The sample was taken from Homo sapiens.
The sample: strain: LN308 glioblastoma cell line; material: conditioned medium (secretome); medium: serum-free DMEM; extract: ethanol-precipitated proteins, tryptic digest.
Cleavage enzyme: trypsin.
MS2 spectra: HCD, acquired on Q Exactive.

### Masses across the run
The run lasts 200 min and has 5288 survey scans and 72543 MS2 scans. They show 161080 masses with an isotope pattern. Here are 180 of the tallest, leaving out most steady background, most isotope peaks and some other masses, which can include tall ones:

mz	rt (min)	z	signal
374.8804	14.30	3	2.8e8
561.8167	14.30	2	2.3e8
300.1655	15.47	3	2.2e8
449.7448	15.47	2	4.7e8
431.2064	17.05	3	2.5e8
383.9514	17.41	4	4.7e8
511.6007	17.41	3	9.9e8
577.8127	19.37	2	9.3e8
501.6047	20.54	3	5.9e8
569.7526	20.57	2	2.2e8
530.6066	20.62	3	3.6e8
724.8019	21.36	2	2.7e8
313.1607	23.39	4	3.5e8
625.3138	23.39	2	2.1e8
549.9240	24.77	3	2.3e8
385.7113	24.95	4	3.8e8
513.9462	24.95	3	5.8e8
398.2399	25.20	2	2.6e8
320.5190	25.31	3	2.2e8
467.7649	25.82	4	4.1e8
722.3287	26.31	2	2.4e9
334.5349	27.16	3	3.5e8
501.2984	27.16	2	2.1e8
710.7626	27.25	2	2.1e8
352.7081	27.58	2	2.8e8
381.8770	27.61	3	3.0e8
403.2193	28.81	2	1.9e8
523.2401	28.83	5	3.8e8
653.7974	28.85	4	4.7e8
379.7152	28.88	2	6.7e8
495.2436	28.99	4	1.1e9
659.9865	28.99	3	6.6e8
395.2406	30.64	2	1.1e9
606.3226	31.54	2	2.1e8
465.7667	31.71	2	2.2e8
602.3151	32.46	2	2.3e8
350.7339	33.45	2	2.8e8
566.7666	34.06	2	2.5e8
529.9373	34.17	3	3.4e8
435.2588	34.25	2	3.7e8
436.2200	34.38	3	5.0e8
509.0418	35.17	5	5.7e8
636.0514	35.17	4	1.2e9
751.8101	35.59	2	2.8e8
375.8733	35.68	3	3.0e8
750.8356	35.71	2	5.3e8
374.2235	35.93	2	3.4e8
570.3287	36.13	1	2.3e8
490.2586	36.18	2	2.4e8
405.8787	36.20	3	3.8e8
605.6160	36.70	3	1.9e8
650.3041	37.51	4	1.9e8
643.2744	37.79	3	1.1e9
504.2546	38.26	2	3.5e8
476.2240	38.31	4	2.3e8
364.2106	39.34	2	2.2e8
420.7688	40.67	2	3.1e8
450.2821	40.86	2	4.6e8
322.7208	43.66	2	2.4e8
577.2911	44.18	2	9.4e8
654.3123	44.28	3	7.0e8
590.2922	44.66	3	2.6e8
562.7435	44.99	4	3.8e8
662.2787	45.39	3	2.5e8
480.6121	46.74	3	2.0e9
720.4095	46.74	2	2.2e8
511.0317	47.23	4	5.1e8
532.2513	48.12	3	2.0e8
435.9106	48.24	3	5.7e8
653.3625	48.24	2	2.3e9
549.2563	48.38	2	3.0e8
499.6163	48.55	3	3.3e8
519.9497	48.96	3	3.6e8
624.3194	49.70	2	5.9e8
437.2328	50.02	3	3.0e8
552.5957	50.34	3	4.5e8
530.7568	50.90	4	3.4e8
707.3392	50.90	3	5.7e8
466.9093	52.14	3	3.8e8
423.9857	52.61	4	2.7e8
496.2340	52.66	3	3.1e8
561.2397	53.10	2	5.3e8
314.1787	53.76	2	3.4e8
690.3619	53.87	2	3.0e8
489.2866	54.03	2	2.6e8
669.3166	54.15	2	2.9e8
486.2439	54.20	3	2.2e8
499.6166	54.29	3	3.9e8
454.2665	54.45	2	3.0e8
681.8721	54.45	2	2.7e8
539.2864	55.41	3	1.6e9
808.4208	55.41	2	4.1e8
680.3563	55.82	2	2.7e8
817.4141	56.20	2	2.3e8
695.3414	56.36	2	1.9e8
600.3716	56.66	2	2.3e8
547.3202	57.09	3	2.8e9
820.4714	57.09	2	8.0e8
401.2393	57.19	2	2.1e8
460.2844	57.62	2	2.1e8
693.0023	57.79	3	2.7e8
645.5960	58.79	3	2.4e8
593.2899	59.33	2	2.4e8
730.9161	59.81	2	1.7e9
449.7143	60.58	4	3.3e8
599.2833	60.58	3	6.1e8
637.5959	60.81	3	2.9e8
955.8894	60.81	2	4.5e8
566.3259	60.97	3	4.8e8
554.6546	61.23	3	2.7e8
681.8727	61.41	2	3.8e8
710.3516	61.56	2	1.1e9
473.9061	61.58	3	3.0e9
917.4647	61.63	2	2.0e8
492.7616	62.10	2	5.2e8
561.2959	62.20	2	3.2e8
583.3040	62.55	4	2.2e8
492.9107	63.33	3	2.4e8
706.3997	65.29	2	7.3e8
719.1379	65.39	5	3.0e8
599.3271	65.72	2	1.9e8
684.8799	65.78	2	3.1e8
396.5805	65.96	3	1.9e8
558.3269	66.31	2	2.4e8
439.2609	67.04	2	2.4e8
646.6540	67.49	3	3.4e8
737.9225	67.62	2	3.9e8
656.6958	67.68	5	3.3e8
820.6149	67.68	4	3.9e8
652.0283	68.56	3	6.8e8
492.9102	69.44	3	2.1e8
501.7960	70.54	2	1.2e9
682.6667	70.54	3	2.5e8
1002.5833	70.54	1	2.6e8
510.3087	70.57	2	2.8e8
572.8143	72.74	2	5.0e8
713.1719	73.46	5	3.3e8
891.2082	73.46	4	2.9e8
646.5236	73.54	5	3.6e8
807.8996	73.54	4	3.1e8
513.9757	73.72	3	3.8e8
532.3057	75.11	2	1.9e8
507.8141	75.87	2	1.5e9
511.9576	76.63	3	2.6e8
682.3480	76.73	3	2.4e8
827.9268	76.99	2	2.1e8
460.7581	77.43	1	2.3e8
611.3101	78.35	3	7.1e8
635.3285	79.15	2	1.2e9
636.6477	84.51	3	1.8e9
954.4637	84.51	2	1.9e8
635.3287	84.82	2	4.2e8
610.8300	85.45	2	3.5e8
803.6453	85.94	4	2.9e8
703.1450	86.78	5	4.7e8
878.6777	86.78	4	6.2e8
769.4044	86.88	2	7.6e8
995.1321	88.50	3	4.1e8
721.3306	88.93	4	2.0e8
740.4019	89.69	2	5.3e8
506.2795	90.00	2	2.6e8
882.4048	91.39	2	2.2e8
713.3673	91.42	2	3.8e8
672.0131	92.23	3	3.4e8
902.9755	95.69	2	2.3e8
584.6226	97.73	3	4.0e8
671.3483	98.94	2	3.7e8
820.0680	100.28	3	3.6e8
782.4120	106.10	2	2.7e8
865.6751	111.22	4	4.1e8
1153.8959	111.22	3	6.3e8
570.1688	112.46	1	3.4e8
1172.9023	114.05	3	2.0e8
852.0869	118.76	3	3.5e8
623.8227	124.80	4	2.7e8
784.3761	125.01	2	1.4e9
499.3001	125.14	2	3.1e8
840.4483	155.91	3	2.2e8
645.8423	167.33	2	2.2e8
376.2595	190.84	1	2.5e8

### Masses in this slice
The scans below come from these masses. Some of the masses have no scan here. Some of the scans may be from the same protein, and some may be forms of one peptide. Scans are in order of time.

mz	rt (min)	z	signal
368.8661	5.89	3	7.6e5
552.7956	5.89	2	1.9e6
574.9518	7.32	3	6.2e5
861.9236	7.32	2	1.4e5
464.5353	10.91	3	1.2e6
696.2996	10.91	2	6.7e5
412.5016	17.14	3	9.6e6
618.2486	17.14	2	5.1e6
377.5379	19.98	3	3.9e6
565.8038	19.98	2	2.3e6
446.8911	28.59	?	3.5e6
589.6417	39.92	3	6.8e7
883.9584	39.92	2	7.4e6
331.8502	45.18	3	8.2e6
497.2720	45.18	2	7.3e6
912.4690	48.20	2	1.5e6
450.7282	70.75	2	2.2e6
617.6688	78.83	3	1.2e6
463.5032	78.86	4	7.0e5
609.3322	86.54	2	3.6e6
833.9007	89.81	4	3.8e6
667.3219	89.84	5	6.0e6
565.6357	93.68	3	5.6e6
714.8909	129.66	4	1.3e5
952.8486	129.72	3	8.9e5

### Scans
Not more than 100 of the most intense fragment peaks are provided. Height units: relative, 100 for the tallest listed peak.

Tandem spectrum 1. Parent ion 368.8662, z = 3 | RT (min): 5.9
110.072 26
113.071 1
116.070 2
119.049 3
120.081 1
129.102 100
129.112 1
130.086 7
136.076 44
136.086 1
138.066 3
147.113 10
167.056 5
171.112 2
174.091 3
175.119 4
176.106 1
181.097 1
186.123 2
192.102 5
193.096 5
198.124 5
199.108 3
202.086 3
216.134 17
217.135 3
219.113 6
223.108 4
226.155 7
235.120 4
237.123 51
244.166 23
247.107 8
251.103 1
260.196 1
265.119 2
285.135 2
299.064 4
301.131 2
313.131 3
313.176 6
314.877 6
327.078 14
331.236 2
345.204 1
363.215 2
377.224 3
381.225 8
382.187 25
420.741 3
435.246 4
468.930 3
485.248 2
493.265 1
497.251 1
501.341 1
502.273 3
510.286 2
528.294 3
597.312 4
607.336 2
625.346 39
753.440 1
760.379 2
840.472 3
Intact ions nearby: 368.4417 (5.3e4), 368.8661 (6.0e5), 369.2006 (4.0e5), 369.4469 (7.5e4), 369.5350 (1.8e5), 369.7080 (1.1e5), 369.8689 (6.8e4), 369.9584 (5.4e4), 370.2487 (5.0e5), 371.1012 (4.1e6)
Leading candidate: TYSKPFHPK
Posterior probability: 99%
From: Interleukin-8 (CXCL8, P10145)
Fragment ions:
147.113: y(1)
244.166: y(2)
381.225: y(3)
528.294: y(4)
625.346: y(5)
313.176: y(5)++
753.440: y(6)
377.224: y(6)++
840.472: y(7)
420.741: y(7)++
502.273: y(8)++
265.119: b(2)
129.102: y(1)-H2O
130.086: y(1)-NH3
226.155: y(2)-H2O
363.215: y(3)-H2O
510.286: y(4)-H2O
493.265: y(8)-H2O++
247.107: b(2)-H2O
237.123: a(2)
198.124: int. SK-H2O
216.134: int. SK
223.108: int. YS-CO
235.120: int. HP
251.103: int. YS
285.135: int. FH
382.187: int. PFH
110.072: imm H
120.081: imm F
136.076: imm Y

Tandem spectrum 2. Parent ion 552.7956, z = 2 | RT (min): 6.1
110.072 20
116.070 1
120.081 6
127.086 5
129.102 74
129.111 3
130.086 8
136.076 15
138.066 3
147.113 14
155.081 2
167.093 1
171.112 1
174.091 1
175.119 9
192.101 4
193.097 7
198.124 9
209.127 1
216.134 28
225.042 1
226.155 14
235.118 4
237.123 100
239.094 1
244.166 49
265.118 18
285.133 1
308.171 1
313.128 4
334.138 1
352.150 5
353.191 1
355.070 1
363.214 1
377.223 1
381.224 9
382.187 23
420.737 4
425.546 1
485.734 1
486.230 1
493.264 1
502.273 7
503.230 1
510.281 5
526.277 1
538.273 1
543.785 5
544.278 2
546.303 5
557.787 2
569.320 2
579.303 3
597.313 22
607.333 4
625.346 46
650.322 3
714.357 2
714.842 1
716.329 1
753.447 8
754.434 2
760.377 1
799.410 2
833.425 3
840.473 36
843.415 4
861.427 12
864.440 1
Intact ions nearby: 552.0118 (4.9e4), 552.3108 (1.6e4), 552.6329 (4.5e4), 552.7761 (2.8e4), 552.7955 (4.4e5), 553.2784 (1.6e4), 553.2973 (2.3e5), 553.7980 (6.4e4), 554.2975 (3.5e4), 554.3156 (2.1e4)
The same neutral mass as scan 1, at another charge and at about the same time. Shared peaks include that scan's y(2), y(3), y(5), y(6), y(6)++, y(7), y(7)++ and y(8)++.
Leading candidate: TYSKPFHPK
Posterior probability: 99%
From: Interleukin-8 (CXCL8, P10145)
Fragment ions:
147.113: y(1)
244.166: y(2)
381.224: y(3)
625.346: y(5)
753.447: y(6)
377.223: y(6)++
840.473: y(7)
420.737: y(7)++
502.273: y(8)++
265.118: b(2)
352.150: b(3)
861.427: b(7)
129.102: y(1)-H2O
130.086: y(1)-NH3
226.155: y(2)-H2O
363.214: y(3)-H2O
510.281: y(4)-H2O
493.264: y(8)-H2O++
334.138: b(3)-H2O
843.415: b(7)-H2O
237.123: a(2)
833.425: a(7)
543.785: precursor-H2O++
544.278: precursor-NH3++
198.124: int. SK-H2O
216.134: int. SK
235.118: int. HP
285.133: int. FH
382.187: int. PFH
110.072: imm H
120.081: imm F
136.076: imm Y

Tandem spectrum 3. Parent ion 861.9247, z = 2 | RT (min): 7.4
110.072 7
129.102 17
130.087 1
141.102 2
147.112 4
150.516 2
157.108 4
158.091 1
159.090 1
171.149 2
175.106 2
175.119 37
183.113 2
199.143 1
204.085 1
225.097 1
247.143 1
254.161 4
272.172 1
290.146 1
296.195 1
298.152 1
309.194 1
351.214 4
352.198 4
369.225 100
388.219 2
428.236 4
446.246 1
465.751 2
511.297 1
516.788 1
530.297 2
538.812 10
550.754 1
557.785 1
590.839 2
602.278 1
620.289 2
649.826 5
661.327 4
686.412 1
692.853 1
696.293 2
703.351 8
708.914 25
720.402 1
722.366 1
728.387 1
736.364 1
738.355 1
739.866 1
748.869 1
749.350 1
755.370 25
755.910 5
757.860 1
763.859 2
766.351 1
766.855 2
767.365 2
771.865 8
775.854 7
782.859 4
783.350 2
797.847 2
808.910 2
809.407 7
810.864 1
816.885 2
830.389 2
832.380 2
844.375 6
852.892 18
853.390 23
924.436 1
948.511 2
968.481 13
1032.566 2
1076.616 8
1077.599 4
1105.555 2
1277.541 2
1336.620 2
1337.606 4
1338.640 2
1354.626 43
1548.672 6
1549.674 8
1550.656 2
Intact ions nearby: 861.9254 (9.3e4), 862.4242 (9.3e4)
Leading candidate: RPKEEDPATGTGDPPR
Posterior probability: 90%
From: Ubiquitin carboxyl-terminal hydrolase 5 (USP5, P45974)
Fragment ions:
175.119: y(1)
272.172: y(2)
369.225: y(3)
968.481: y(10)
254.161: b(2)
511.297: b(4)
755.370: b(6)
1354.626: b(13)
157.108: y(1)-H2O
158.091: y(1)-NH3
351.214: y(3)-H2O
352.198: y(3)-NH3
1336.620: b(13)-H2O
1337.606: b(13)-NH3
766.351: b(15)-NH3++

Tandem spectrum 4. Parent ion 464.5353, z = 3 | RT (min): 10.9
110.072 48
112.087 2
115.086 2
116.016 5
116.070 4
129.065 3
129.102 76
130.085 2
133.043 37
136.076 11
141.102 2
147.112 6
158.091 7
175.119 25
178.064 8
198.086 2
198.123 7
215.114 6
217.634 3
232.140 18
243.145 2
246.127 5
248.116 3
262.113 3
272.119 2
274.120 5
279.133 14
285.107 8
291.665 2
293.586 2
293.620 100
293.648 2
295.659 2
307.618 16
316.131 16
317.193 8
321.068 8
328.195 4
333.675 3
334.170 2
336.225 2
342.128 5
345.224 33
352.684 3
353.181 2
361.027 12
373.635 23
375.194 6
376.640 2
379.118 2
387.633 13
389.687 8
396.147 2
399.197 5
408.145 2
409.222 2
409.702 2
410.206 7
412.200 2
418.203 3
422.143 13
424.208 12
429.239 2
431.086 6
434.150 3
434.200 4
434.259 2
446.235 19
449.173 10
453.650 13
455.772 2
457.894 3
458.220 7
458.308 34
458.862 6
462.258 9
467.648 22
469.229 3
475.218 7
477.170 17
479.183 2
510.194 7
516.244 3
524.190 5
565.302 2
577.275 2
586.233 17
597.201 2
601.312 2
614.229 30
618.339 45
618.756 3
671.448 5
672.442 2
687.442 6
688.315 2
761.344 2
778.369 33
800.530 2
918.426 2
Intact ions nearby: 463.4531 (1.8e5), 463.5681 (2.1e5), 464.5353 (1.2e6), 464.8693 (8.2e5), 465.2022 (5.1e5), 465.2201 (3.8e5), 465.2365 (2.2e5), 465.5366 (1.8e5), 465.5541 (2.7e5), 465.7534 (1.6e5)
Leading candidate: RC(+57.02)C(+57.02)HC(+57.02)C(+57.02)LLGR
Posterior probability: 99%
From: Fibulin-1 (FBLN1, P23142)
Fragment ions:
175.119: y(1)
232.140: y(2)
345.224: y(3)
458.308: y(4)
618.339: y(5)
778.369: y(6)
389.687: y(6)++
458.220: y(7)++
477.170: b(3)
614.229: b(4)
307.618: b(4)++
387.633: b(5)++
467.648: b(6)++
524.190: b(7)++
158.091: y(1)-NH3
215.114: y(2)-NH3
328.195: y(3)-NH3
601.312: y(5)-NH3
761.344: y(6)-NH3
597.201: b(4)-NH3
379.118: b(5)-NH3++
449.173: a(3)
586.233: a(4)
458.862: precursor-NH3+++
246.127: int. C(+57.02)L-CO
274.120: int. C(+57.02)L
321.068: int. C(+57.02)C(+57.02)
434.150: int. C(+57.02)C(+57.02)L
110.072: imm H
112.087: imm R-NH3
133.043: imm C(cam)

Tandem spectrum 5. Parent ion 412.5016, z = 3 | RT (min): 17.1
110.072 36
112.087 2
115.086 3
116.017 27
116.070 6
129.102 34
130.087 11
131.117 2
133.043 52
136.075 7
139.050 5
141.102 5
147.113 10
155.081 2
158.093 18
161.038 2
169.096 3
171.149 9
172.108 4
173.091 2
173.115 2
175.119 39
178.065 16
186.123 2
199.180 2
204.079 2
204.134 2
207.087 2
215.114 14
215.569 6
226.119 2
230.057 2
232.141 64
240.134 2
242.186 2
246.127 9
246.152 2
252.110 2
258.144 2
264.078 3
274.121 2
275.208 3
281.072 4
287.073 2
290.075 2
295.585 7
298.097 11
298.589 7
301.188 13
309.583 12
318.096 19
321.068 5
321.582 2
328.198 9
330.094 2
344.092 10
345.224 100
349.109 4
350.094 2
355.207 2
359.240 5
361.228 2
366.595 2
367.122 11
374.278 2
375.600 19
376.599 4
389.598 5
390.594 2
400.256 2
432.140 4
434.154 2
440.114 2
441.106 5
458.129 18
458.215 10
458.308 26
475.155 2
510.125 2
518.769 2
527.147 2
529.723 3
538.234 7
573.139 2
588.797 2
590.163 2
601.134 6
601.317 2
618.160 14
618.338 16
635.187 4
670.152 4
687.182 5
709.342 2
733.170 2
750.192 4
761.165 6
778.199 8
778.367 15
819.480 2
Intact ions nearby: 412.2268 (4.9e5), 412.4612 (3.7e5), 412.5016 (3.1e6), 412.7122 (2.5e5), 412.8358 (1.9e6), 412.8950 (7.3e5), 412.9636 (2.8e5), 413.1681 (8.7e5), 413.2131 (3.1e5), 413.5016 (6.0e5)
Relative to scan 4, this peptide measures about 156.10 Da lighter. The peaks in common include that scan's y(1), y(2), y(3), y(4), y(5), y(6) and y(7)++. Moved by the same mass, divided by the ion's charge: that scan's b(3) to 321.068 (b(2) here), b(4) to 458.129 (b(3) here), b(5)++ to 309.583 (b(4)++ here), b(6)++ to 389.598 (b(5)++ here).
Leading candidate: C(+57.02)C(+57.02)HC(+57.02)C(+57.02)LLGR
Posterior probability: 99%
From: Fibulin-1 (FBLN1, P23142)
Fragment ions:
175.119: y(1)
232.141: y(2)
345.224: y(3)
173.115: y(3)++
458.308: y(4)
618.338: y(5)
778.367: y(6)
458.215: y(7)++
538.234: y(8)++
321.068: b(2)
458.129: b(3)
618.160: b(4)
309.583: b(4)++
778.199: b(5)
389.598: b(5)++
158.093: y(1)-NH3
215.114: y(2)-NH3
328.198: y(3)-NH3
601.317: y(5)-NH3
529.723: y(8)-NH3++
440.114: b(3)-H2O
133.043: a(1)
590.163: a(4)
750.192: a(5)
246.127: int. C(+57.02)L-CO
274.121: int. C(+57.02)L
298.097: int. C(+57.02)H
434.154: int. C(+57.02)C(+57.02)L
110.072: imm H
112.087: imm R-NH3

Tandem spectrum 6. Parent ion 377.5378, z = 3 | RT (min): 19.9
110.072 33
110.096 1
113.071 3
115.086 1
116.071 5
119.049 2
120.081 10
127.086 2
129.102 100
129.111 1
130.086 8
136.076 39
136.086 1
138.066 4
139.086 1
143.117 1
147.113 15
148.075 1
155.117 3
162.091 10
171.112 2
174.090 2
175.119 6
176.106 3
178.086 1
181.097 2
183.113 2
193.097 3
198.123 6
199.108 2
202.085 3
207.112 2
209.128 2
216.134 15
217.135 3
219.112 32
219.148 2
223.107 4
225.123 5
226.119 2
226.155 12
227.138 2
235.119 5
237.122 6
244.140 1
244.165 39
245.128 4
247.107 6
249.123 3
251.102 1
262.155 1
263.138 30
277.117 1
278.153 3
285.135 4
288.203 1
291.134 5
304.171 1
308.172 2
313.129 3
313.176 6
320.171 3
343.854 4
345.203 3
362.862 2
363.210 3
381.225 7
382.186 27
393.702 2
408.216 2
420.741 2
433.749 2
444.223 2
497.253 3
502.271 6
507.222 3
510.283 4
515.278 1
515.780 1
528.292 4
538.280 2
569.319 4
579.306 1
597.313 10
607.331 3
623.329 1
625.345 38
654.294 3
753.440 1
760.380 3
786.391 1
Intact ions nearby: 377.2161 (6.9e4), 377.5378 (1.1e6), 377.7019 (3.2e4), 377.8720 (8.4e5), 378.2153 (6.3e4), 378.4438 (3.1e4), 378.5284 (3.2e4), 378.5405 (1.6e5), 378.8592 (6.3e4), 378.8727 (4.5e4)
Compared with scan 1, this peptide measures about 26.01 Da heavier. Recurring here: scan 1's y(2), y(3), y(4), y(5), y(5)++, y(6), y(7)++ and y(8)++. Moved by the same mass: that scan's b(2) to 291.134.
Leading candidate: (+26.02)-TYSKPFHPK
Posterior probability: 90%
From: Interleukin-8 (CXCL8, P10145)
Fragment ions:
147.113: y(1)
244.165: y(2)
381.225: y(3)
528.292: y(4)
625.345: y(5)
313.176: y(5)++
753.440: y(6)
420.741: y(7)++
502.271: y(8)++
291.134: b(2)
444.223: b(7)++
129.102: y(1)-H2O
130.086: y(1)-NH3
226.155: y(2)-H2O
227.138: y(2)-NH3
510.283: y(4)-H2O
263.138: a(2)
382.186: int. PFH
110.072: imm H
120.081: imm F
136.076: imm Y

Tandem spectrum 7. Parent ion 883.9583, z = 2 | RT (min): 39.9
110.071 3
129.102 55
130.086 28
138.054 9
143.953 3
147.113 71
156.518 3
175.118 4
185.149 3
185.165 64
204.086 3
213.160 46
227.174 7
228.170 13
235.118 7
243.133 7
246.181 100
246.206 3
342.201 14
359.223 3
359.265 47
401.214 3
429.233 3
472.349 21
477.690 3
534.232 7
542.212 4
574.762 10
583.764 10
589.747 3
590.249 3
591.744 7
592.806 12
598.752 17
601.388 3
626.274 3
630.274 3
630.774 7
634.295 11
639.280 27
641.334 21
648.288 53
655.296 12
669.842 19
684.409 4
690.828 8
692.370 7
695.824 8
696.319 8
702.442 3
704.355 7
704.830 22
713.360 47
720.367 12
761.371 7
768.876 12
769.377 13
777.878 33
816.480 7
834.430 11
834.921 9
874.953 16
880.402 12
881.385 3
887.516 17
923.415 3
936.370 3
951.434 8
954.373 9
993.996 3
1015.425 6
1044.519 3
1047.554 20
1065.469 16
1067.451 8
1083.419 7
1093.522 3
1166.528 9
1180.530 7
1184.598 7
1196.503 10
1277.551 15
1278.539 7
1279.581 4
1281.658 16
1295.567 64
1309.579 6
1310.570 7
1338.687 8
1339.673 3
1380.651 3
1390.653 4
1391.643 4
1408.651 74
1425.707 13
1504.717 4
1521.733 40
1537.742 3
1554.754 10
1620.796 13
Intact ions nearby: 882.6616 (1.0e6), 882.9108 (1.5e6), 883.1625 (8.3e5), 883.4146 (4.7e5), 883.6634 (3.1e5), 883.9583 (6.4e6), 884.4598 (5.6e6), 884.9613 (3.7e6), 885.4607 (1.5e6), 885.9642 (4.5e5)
Leading candidate: VIESGPHC(+57.02)ANTEIIVK
Posterior probability: 99%
From: Interleukin-8 (CXCL8, P10145)
Fragment ions:
147.113: y(1)
246.181: y(2)
359.265: y(3)
472.349: y(4)
601.388: y(5)
702.442: y(6)
816.480: y(7)
887.516: y(8)
1047.554: y(9)
1184.598: y(10)
592.806: y(10)++
1281.658: y(11)
641.334: y(11)++
1338.687: y(12)
669.842: y(12)++
1425.707: y(13)
713.360: y(13)++
1554.754: y(14)
777.878: y(14)++
834.430: y(15)++
213.160: b(2)
342.201: b(3)
429.233: b(4)
720.367: b(7)
880.402: b(8)
951.434: b(9)
1065.469: b(10)
1166.528: b(11)
583.764: b(11)++
1295.567: b(12)
648.288: b(12)++
1408.651: b(13)
704.830: b(13)++
1521.733: b(14)
761.371: b(14)++
1620.796: b(15)
129.102: y(1)-H2O
130.086: y(1)-NH3
228.170: y(2)-H2O
704.355: y(13)-H2O++
1537.742: y(14)-NH3
768.876: y(14)-H2O++
769.377: y(14)-NH3++
574.762: b(11)-H2O++
1277.551: b(12)-H2O
1278.539: b(12)-NH3
639.280: b(12)-H2O++
1390.653: b(13)-H2O
695.824: b(13)-H2O++
696.319: b(13)-NH3++
1504.717: b(14)-NH3
185.165: a(2)
692.370: a(7)
1380.651: a(13)
874.953: precursor-H2O++
227.174: int. II
235.118: int. PH
243.133: int. IE
110.071: imm H

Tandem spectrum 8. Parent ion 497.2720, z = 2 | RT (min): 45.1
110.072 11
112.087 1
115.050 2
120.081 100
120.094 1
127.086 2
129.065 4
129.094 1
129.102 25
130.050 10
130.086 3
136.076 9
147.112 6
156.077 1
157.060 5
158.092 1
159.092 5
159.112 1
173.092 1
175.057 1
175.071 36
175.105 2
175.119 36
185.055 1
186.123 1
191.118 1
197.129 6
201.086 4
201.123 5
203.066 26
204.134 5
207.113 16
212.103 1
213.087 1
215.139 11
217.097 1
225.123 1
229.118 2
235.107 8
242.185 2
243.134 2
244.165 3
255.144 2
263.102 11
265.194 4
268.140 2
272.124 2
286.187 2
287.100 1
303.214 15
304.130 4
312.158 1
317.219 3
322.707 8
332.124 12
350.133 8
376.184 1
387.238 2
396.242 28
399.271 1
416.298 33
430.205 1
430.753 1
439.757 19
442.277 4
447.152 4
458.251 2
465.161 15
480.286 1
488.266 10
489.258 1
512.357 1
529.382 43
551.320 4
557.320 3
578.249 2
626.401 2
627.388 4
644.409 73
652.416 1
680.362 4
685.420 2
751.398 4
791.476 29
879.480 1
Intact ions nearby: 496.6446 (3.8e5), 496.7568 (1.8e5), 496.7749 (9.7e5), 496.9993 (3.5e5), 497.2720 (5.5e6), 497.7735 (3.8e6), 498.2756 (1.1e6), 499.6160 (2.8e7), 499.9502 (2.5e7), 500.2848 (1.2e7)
Leading candidate: DSFDIIKR
Posterior probability: 99%
From: Fibulin-1 (FBLN1, P23142)
Fragment ions:
175.119: y(1)
303.214: y(2)
416.298: y(3)
529.382: y(4)
265.194: y(4)++
644.409: y(5)
322.707: y(5)++
791.476: y(6)
396.242: y(6)++
439.757: y(7)++
203.066: b(2)
350.133: b(3)
465.161: b(4)
578.249: b(5)
158.092: y(1)-NH3
286.187: y(2)-NH3
399.271: y(3)-NH3
512.357: y(4)-NH3
626.401: y(5)-H2O
627.388: y(5)-NH3
387.238: y(6)-H2O++
430.753: y(7)-H2O++
185.055: b(2)-H2O
332.124: b(3)-H2O
447.152: b(4)-H2O
175.071: a(2)
488.266: precursor-H2O++
201.123: int. DI-CO
207.113: int. SF-CO
217.097: int. SF-H2O
229.118: int. DI
235.107: int. SF
242.185: int. IK
263.102: int. FD
376.184: int. FDI
112.087: imm R-NH3
120.081: imm F
Likely interfering peptide: EIAEAYLGK [z=2] - y(1) 147.112, y(2) 204.134, b(2) 243.134, y(3) 317.219, y(5) 551.320, y(6) 680.362, y(7) 751.398

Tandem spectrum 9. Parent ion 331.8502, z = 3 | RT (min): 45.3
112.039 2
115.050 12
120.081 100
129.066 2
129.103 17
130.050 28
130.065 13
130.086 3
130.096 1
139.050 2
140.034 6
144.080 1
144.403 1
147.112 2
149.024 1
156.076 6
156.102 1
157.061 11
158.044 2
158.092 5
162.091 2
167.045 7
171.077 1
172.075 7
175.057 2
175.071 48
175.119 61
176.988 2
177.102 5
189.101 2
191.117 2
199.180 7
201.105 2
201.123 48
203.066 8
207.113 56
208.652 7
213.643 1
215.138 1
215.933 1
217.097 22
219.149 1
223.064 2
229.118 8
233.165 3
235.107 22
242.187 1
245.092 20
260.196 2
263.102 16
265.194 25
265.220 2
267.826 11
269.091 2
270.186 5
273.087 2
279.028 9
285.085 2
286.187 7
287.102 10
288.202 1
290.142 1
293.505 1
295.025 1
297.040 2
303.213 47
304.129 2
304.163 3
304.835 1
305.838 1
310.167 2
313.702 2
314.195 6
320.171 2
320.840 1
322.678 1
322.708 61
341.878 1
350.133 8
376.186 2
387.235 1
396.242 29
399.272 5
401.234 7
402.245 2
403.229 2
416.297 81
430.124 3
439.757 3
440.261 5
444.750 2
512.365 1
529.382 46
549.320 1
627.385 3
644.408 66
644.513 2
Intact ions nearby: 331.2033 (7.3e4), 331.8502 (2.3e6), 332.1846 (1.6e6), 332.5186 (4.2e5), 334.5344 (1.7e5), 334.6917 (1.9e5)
Same neutral mass as scan 8, in a different charge state and at about the same time. The peaks in common include scan 8's y(2), y(3), y(4), y(4)++, y(5), y(5)++, y(6)++ and y(7)++.
Leading candidate: DSFDIIKR
Posterior probability: 99%
From: Fibulin-1 (FBLN1, P23142)
Fragment ions:
175.119: y(1)
303.213: y(2)
416.297: y(3)
208.652: y(3)++
529.382: y(4)
265.194: y(4)++
644.408: y(5)
322.708: y(5)++
396.242: y(6)++
439.757: y(7)++
293.505: y(7)+++
203.066: b(2)
350.133: b(3)
158.092: y(1)-NH3
286.187: y(2)-NH3
399.272: y(3)-NH3
627.385: y(5)-NH3
313.702: y(5)-H2O++
314.195: y(5)-NH3++
387.235: y(6)-H2O++
175.071: a(2)
201.123: int. DI-CO
207.113: int. SF-CO
217.097: int. SF-H2O
229.118: int. DI
235.107: int. SF
242.187: int. IK
263.102: int. FD
376.186: int. FDI
120.081: imm F

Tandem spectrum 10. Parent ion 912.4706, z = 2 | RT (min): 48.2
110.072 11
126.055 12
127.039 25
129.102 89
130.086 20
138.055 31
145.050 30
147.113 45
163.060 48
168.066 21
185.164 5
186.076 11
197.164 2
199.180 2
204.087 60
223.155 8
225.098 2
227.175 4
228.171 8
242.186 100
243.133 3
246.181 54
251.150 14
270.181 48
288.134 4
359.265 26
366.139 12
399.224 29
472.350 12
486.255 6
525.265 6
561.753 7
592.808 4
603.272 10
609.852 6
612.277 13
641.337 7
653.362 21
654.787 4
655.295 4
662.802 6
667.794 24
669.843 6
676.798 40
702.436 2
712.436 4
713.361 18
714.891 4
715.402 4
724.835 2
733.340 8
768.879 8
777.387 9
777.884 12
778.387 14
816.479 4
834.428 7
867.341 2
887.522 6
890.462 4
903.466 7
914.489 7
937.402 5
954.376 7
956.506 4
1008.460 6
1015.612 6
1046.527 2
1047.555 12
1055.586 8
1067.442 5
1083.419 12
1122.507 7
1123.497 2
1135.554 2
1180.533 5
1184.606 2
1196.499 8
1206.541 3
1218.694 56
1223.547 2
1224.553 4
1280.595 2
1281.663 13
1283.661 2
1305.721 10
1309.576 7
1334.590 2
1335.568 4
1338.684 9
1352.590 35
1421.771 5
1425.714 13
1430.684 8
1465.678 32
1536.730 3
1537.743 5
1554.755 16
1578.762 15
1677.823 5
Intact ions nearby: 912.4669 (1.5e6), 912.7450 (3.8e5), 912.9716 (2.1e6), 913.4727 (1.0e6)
Leading candidate: (+57.02)-VIESGPHC(+57.02)ANTEIIVK
Posterior probability: 30%
Other candidates: something else - 70%
From: Interleukin-8 (CXCL8, P10145), if the peptide is right
Fragment ions:
147.113: y(1)
246.181: y(2)
359.265: y(3)
472.350: y(4)
702.436: y(6)
816.479: y(7)
887.522: y(8)
1047.555: y(9)
1184.606: y(10)
592.808: y(10)++
1281.663: y(11)
641.337: y(11)++
1338.684: y(12)
669.843: y(12)++
1425.714: y(13)
713.361: y(13)++
1554.755: y(14)
777.884: y(14)++
834.428: y(15)++
270.181: b(2)
399.224: b(3)
486.255: b(4)
777.387: b(7)
1008.460: b(9)
1122.507: b(10)
561.753: b(10)++
1223.547: b(11)
612.277: b(11)++
1352.590: b(12)
676.798: b(12)++
1465.678: b(13)
733.340: b(13)++
1578.762: b(14)
1677.823: b(15)
130.086: y(1)-NH3
228.171: y(2)-H2O
1537.743: y(14)-NH3
768.879: y(14)-H2O++
525.265: b(5)-H2O
603.272: b(11)-H2O++
1334.590: b(12)-H2O
1335.568: b(12)-NH3
667.794: b(12)-H2O++
724.835: b(13)-NH3++
129.102: a(1)
242.186: a(2)
903.466: precursor-H2O++
199.180: int. II-CO
227.175: int. II
243.133: int. IE
110.072: imm H
778.387: y(14)++ isotope

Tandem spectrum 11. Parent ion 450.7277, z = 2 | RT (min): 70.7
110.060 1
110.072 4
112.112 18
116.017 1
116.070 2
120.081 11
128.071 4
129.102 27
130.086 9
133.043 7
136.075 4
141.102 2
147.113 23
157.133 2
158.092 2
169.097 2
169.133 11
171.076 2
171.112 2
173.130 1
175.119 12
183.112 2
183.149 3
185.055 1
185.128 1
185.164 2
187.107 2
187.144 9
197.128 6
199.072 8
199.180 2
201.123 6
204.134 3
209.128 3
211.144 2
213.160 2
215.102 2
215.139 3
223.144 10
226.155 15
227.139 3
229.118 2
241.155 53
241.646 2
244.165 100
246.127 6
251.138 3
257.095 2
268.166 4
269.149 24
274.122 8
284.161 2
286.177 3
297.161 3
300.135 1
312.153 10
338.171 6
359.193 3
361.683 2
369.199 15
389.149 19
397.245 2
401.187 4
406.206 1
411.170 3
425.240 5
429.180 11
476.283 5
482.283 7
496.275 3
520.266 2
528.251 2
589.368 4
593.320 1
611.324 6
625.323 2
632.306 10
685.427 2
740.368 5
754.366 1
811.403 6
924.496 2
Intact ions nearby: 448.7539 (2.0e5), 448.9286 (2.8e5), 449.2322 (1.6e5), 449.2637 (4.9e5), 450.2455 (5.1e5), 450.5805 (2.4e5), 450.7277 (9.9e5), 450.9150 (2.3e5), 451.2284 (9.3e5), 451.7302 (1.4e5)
Leading candidate: (+26.02)-ELC(+57.02)LDPK
Posterior probability: 85%
Other candidates: something else - 15%
From: Interleukin-8 (CXCL8, P10145)
Fragment ions:
147.113: y(1)
244.165: y(2)
359.193: y(3)
632.306: y(5)
269.149: b(2)
429.180: b(3)
129.102: y(1)-H2O
130.086: y(1)-NH3
226.155: y(2)-H2O
227.139: y(2)-NH3
251.138: b(2)-H2O
411.170: b(3)-H2O
128.071: a(1)
241.155: a(2)
401.187: a(3)
201.123: int. LD-CO
229.118: int. LD
246.127: int. LC(+57.02)-CO
274.122: int. LC(+57.02)
389.149: int. C(+57.02)LD
133.043: imm C(cam)

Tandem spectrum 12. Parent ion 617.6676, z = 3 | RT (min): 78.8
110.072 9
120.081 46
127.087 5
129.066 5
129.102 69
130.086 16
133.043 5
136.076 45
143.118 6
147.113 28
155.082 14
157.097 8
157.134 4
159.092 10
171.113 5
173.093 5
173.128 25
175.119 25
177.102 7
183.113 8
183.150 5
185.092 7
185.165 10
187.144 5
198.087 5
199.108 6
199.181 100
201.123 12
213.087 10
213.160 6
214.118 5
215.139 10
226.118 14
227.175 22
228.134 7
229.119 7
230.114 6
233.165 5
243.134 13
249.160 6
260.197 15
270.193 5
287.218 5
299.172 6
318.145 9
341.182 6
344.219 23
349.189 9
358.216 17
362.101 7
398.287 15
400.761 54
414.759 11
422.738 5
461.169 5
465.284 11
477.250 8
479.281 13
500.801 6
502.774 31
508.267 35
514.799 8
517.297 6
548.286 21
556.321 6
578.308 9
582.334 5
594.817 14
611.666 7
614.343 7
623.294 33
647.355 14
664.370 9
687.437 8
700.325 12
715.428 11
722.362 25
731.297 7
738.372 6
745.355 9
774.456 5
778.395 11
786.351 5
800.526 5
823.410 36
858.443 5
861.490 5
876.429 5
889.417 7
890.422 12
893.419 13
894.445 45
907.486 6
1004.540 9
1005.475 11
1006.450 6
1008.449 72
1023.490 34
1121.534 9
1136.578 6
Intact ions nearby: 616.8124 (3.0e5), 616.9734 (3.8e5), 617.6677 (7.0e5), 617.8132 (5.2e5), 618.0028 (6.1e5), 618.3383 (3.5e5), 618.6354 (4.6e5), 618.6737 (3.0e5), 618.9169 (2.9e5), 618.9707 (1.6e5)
Leading candidate: RLKPGYLEATVDWFR
Posterior probability: 99%
From: Inorganic pyrophosphatase (PPA1, Q15181)
Fragment ions:
175.119: y(1)
508.267: y(3)
623.294: y(4)
722.362: y(5)
823.410: y(6)
894.445: y(7)
1023.490: y(8)
1136.578: y(9)
270.193: b(2)
398.287: b(3)
715.428: b(6)
358.216: b(6)++
414.759: b(7)++
479.281: b(8)++
514.799: b(9)++
876.429: y(7)-H2O
1005.475: y(8)-H2O
127.087: b(2)-NH3++
556.321: b(10)-H2O++
611.666: precursor-H2O+++
318.145: int. PGY
120.081: imm F
136.076: imm Y
159.092: imm W

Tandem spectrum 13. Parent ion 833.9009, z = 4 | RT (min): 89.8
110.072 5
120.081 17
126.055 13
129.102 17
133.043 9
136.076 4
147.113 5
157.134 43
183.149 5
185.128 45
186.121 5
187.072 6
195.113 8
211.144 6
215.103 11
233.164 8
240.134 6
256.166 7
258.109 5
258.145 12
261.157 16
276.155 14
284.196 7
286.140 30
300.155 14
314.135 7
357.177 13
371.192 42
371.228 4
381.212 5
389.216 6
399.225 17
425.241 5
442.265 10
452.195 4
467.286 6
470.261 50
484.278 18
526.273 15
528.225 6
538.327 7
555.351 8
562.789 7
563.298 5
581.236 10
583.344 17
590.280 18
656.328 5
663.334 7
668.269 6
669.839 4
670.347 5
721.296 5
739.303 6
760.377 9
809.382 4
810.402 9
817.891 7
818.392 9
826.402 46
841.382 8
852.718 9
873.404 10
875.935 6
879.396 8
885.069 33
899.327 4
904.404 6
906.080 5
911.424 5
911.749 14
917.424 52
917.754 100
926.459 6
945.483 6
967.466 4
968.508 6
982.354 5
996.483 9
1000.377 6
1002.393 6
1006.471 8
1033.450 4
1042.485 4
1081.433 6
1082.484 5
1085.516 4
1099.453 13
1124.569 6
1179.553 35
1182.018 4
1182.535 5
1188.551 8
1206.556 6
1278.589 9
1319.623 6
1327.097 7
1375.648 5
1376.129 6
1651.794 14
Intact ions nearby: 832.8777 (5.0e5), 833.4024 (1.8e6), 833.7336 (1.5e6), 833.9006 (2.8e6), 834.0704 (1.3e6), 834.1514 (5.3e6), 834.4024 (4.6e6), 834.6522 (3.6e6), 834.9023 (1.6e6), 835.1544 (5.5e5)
Leading candidate: AIVDALPPPC(+57.02)ESAC(+57.02)TVPTDVDKWFHHQKN
Posterior probability: 99%
From: Inorganic pyrophosphatase (PPA1, Q15181)
Fragment ions:
261.157: y(2)
389.216: y(3)
195.113: y(3)++
526.273: y(4)
663.334: y(5)
810.402: y(6)
996.483: y(7)
1124.569: y(8)
562.789: y(8)++
669.839: y(10)++
1651.794: y(13)
826.402: y(13)++
875.935: y(14)++
926.459: y(15)++
1006.471: y(16)++
1085.516: y(18)++
1278.589: y(21)++
852.718: y(21)+++
1327.097: y(22)++
885.069: y(22)+++
917.424: y(23)+++
185.128: b(2)
284.196: b(3)
399.225: b(4)
470.261: b(5)
583.344: b(6)
817.891: y(13)-NH3++
381.212: b(4)-H2O
157.134: a(2)
371.228: a(4)
442.265: a(5)
555.351: a(6)
183.149: int. LP-CO
187.072: int. DA
211.144: int. LP
215.103: int. VD
286.140: int. VDA
300.155: int. DAL
314.135: int. PTD
452.195: int. PPPC(+57.02)
581.236: int. PPPC(+57.02)E
656.328: int. PTDVDK
668.269: int. PPPC(+57.02)ES
110.072: imm H
120.081: imm F
133.043: imm C(cam)
818.392: y(13)-NH3++ isotope
917.754: y(23)+++ isotope

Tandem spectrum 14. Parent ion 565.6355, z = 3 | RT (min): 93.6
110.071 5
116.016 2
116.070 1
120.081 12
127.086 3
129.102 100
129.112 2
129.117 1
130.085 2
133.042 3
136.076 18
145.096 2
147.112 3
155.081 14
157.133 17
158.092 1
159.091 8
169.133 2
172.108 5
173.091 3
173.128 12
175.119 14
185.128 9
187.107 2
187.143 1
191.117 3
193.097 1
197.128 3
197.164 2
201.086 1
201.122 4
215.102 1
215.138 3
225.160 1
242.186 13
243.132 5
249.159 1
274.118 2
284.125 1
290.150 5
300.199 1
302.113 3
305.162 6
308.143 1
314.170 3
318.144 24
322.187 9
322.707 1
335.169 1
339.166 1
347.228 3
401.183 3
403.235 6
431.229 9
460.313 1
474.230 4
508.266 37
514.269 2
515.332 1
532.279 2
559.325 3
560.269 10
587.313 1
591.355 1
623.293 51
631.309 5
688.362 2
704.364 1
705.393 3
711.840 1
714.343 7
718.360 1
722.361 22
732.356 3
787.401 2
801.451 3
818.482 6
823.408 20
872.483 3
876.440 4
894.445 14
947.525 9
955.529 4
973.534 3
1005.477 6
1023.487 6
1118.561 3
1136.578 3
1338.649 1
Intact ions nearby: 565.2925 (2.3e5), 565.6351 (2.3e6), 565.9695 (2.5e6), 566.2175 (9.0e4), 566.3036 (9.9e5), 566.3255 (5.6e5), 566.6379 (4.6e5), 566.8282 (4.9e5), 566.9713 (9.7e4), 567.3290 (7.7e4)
Compared with scan 12, the neutral mass is about 156.10 Da lighter. Recurring here: scan 12's y(1), y(3), y(4), y(5), y(6), y(7), y(8) and y(9). Moved by the same mass: that scan's b(3) to 242.186 (b(2) here), b(6) to 559.325 (b(5) here).
Leading candidate: LKPGYLEATVDWFR
Posterior probability: 99%
From: Inorganic pyrophosphatase (PPA1, Q15181)
Fragment ions:
175.119: y(1)
322.187: y(2)
508.266: y(3)
623.293: y(4)
722.361: y(5)
823.408: y(6)
894.445: y(7)
1023.487: y(8)
1136.578: y(9)
242.186: b(2)
559.325: b(5)
801.451: b(7)
872.483: b(8)
973.534: b(9)
158.092: y(1)-NH3
305.162: y(2)-NH3
876.440: y(7)-H2O
1005.477: y(8)-H2O
1118.561: y(9)-H2O
1338.649: y(11)-H2O
718.360: y(12)-H2O++
225.160: b(2)-NH3
955.529: b(9)-H2O
127.086: int. PG-CO
145.096: int. AT-CO
155.081: int. PG
173.091: int. AT
173.128: int. TV-CO
187.107: int. VD-CO
201.086: int. EA
201.122: int. TV
215.102: int. VD
215.138: int. LE-CO
243.132: int. LE
274.118: int. DW-CO
302.113: int. DW
318.144: int. PGY
401.183: int. VDW
431.229: int. PGYL
560.269: int. PGYLE
631.309: int. PGYLEA
120.081: imm F
129.112: imm R
136.076: imm Y
159.091: imm W
Likely interfering peptide: ALELNMLSLK [z=2] - y(1) 147.112, b(2) 185.128, b(3) 314.170, y(3) 347.228, y(4) 460.313, y(5) 591.355, y(6) 705.393, y(7) 818.482, y(8) 947.525

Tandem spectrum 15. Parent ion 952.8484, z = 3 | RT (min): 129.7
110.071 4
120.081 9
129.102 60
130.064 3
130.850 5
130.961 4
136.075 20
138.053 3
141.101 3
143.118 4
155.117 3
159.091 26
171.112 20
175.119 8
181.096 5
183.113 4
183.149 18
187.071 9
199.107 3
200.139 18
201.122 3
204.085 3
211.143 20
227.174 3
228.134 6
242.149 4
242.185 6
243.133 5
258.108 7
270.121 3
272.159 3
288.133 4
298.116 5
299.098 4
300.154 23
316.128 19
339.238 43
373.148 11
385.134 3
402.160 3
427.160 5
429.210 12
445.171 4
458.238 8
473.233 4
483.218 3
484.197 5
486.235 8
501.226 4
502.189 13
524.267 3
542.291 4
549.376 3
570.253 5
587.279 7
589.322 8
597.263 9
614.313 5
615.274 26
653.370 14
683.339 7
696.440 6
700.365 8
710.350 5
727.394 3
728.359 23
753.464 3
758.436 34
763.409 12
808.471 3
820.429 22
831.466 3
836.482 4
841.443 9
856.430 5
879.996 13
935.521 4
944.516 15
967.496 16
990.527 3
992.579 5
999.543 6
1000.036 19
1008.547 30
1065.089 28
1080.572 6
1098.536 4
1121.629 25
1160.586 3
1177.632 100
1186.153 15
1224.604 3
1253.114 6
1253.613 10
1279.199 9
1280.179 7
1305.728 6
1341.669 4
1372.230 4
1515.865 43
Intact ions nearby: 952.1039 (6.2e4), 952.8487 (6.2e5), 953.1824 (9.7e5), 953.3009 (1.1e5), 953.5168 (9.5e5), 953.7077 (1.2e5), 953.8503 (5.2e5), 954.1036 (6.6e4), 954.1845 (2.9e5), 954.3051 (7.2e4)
Leading candidate: IGEWELIQESGVPLKPLFGPGYTGIR
Posterior probability: 99%
From: Ubiquitin carboxyl-terminal hydrolase 5 (USP5, P45974)
Fragment ions:
175.119: y(1)
763.409: y(7)
820.429: y(8)
967.496: y(9)
1080.572: y(10)
1177.632: y(11)
589.322: y(11)++
1305.728: y(12)
653.370: y(12)++
1515.865: y(14)
758.436: y(14)++
836.482: y(16)++
879.996: y(17)++
944.516: y(18)++
1008.547: y(19)++
1065.089: y(20)++
1121.629: y(21)++
1186.153: y(22)++
1279.199: y(23)++
1372.230: y(25)++
171.112: b(2)
300.154: b(3)
486.235: b(4)
615.274: b(5)
728.359: b(6)
841.443: b(7)
1098.536: b(9)
1341.669: b(12)
935.521: y(18)-H2O++
999.543: y(19)-H2O++
1000.036: y(19)-NH3++
597.263: b(5)-H2O
710.350: b(6)-H2O
143.118: a(2)
272.159: a(3)
458.238: a(4)
587.279: a(5)
700.365: a(6)
183.149: int. PL-CO
187.071: int. GE
211.143: int. PL
227.174: int. LI
242.149: int. IQ
242.185: int. LK
243.133: int. EL
258.108: int. QE
288.133: int. EW-CO
298.116: int. EW-H2O
316.128: int. EW
339.238: int. PLK
373.148: int. GEW
402.160: int. QESG
427.160: int. EWE-H2O
429.210: int. WEL
445.171: int. EWE
502.189: int. GEWE
549.376: int. PLKPL
696.440: int. PLKPLF
120.081: imm F
136.075: imm Y
159.091: imm W

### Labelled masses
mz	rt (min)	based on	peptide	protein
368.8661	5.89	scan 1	TYSKPFHPK	CXCL8
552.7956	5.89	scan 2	TYSKPFHPK	CXCL8
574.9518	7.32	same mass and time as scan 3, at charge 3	RPKEEDPATGTGDPPR	USP5
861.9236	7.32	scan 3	RPKEEDPATGTGDPPR	USP5
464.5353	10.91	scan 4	RC(+57.02)C(+57.02)HC(+57.02)C(+57.02)LLGR	FBLN1
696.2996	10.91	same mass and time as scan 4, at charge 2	RC(+57.02)C(+57.02)HC(+57.02)C(+57.02)LLGR	FBLN1
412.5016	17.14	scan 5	C(+57.02)C(+57.02)HC(+57.02)C(+57.02)LLGR	FBLN1
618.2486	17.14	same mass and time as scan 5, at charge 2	C(+57.02)C(+57.02)HC(+57.02)C(+57.02)LLGR	FBLN1
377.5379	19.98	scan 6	(+26.02)-TYSKPFHPK	CXCL8
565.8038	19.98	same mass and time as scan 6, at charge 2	(+26.02)-TYSKPFHPK	CXCL8
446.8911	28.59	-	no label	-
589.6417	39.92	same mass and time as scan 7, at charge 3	VIESGPHC(+57.02)ANTEIIVK	CXCL8
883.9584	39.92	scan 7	VIESGPHC(+57.02)ANTEIIVK	CXCL8
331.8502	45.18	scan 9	DSFDIIKR	FBLN1
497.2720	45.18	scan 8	DSFDIIKR	FBLN1
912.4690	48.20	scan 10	(+57.02)-VIESGPHC(+57.02)ANTEIIVK (only a guess)	CXCL8, if the peptide is right
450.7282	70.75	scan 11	(+26.02)-ELC(+57.02)LDPK	CXCL8
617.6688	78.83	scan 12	RLKPGYLEATVDWFR	PPA1
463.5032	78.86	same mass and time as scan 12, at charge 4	RLKPGYLEATVDWFR	PPA1
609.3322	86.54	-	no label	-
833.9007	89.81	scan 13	AIVDALPPPC(+57.02)ESAC(+57.02)TVPTDVDKWFHHQKN	PPA1
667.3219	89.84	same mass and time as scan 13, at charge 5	AIVDALPPPC(+57.02)ESAC(+57.02)TVPTDVDKWFHHQKN	PPA1
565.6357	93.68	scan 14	LKPGYLEATVDWFR	PPA1
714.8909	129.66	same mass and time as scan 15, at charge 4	IGEWELIQESGVPLKPLFGPGYTGIR	USP5
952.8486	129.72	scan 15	IGEWELIQESGVPLKPLFGPGYTGIR	USP5

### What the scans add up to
- Scans 1, 2, 6, 7 and 11: 3 peptides of Interleukin-8 (CXCL8, P10145). These scans cover residues 39-47, 54-69 and 75-81 of its 99 residues. Scan 10 may belong here too.
- Scans 3 and 15: 2 peptides of Ubiquitin carboxyl-terminal hydrolase 5 (USP5, P45974). These scans cover residues 78-93 and 304-329 of its 858 residues.
- Scans 4, 5, 8 and 9: 3 peptides of Fibulin-1 (FBLN1, P23142). These scans cover residues 108-117 and 643-650 of its 703 residues.
- Scans 12, 13 and 14: 3 peptides of Inorganic pyrophosphatase (PPA1, Q15181). These scans cover residues 177-191 and 261-289 of its 289 residues.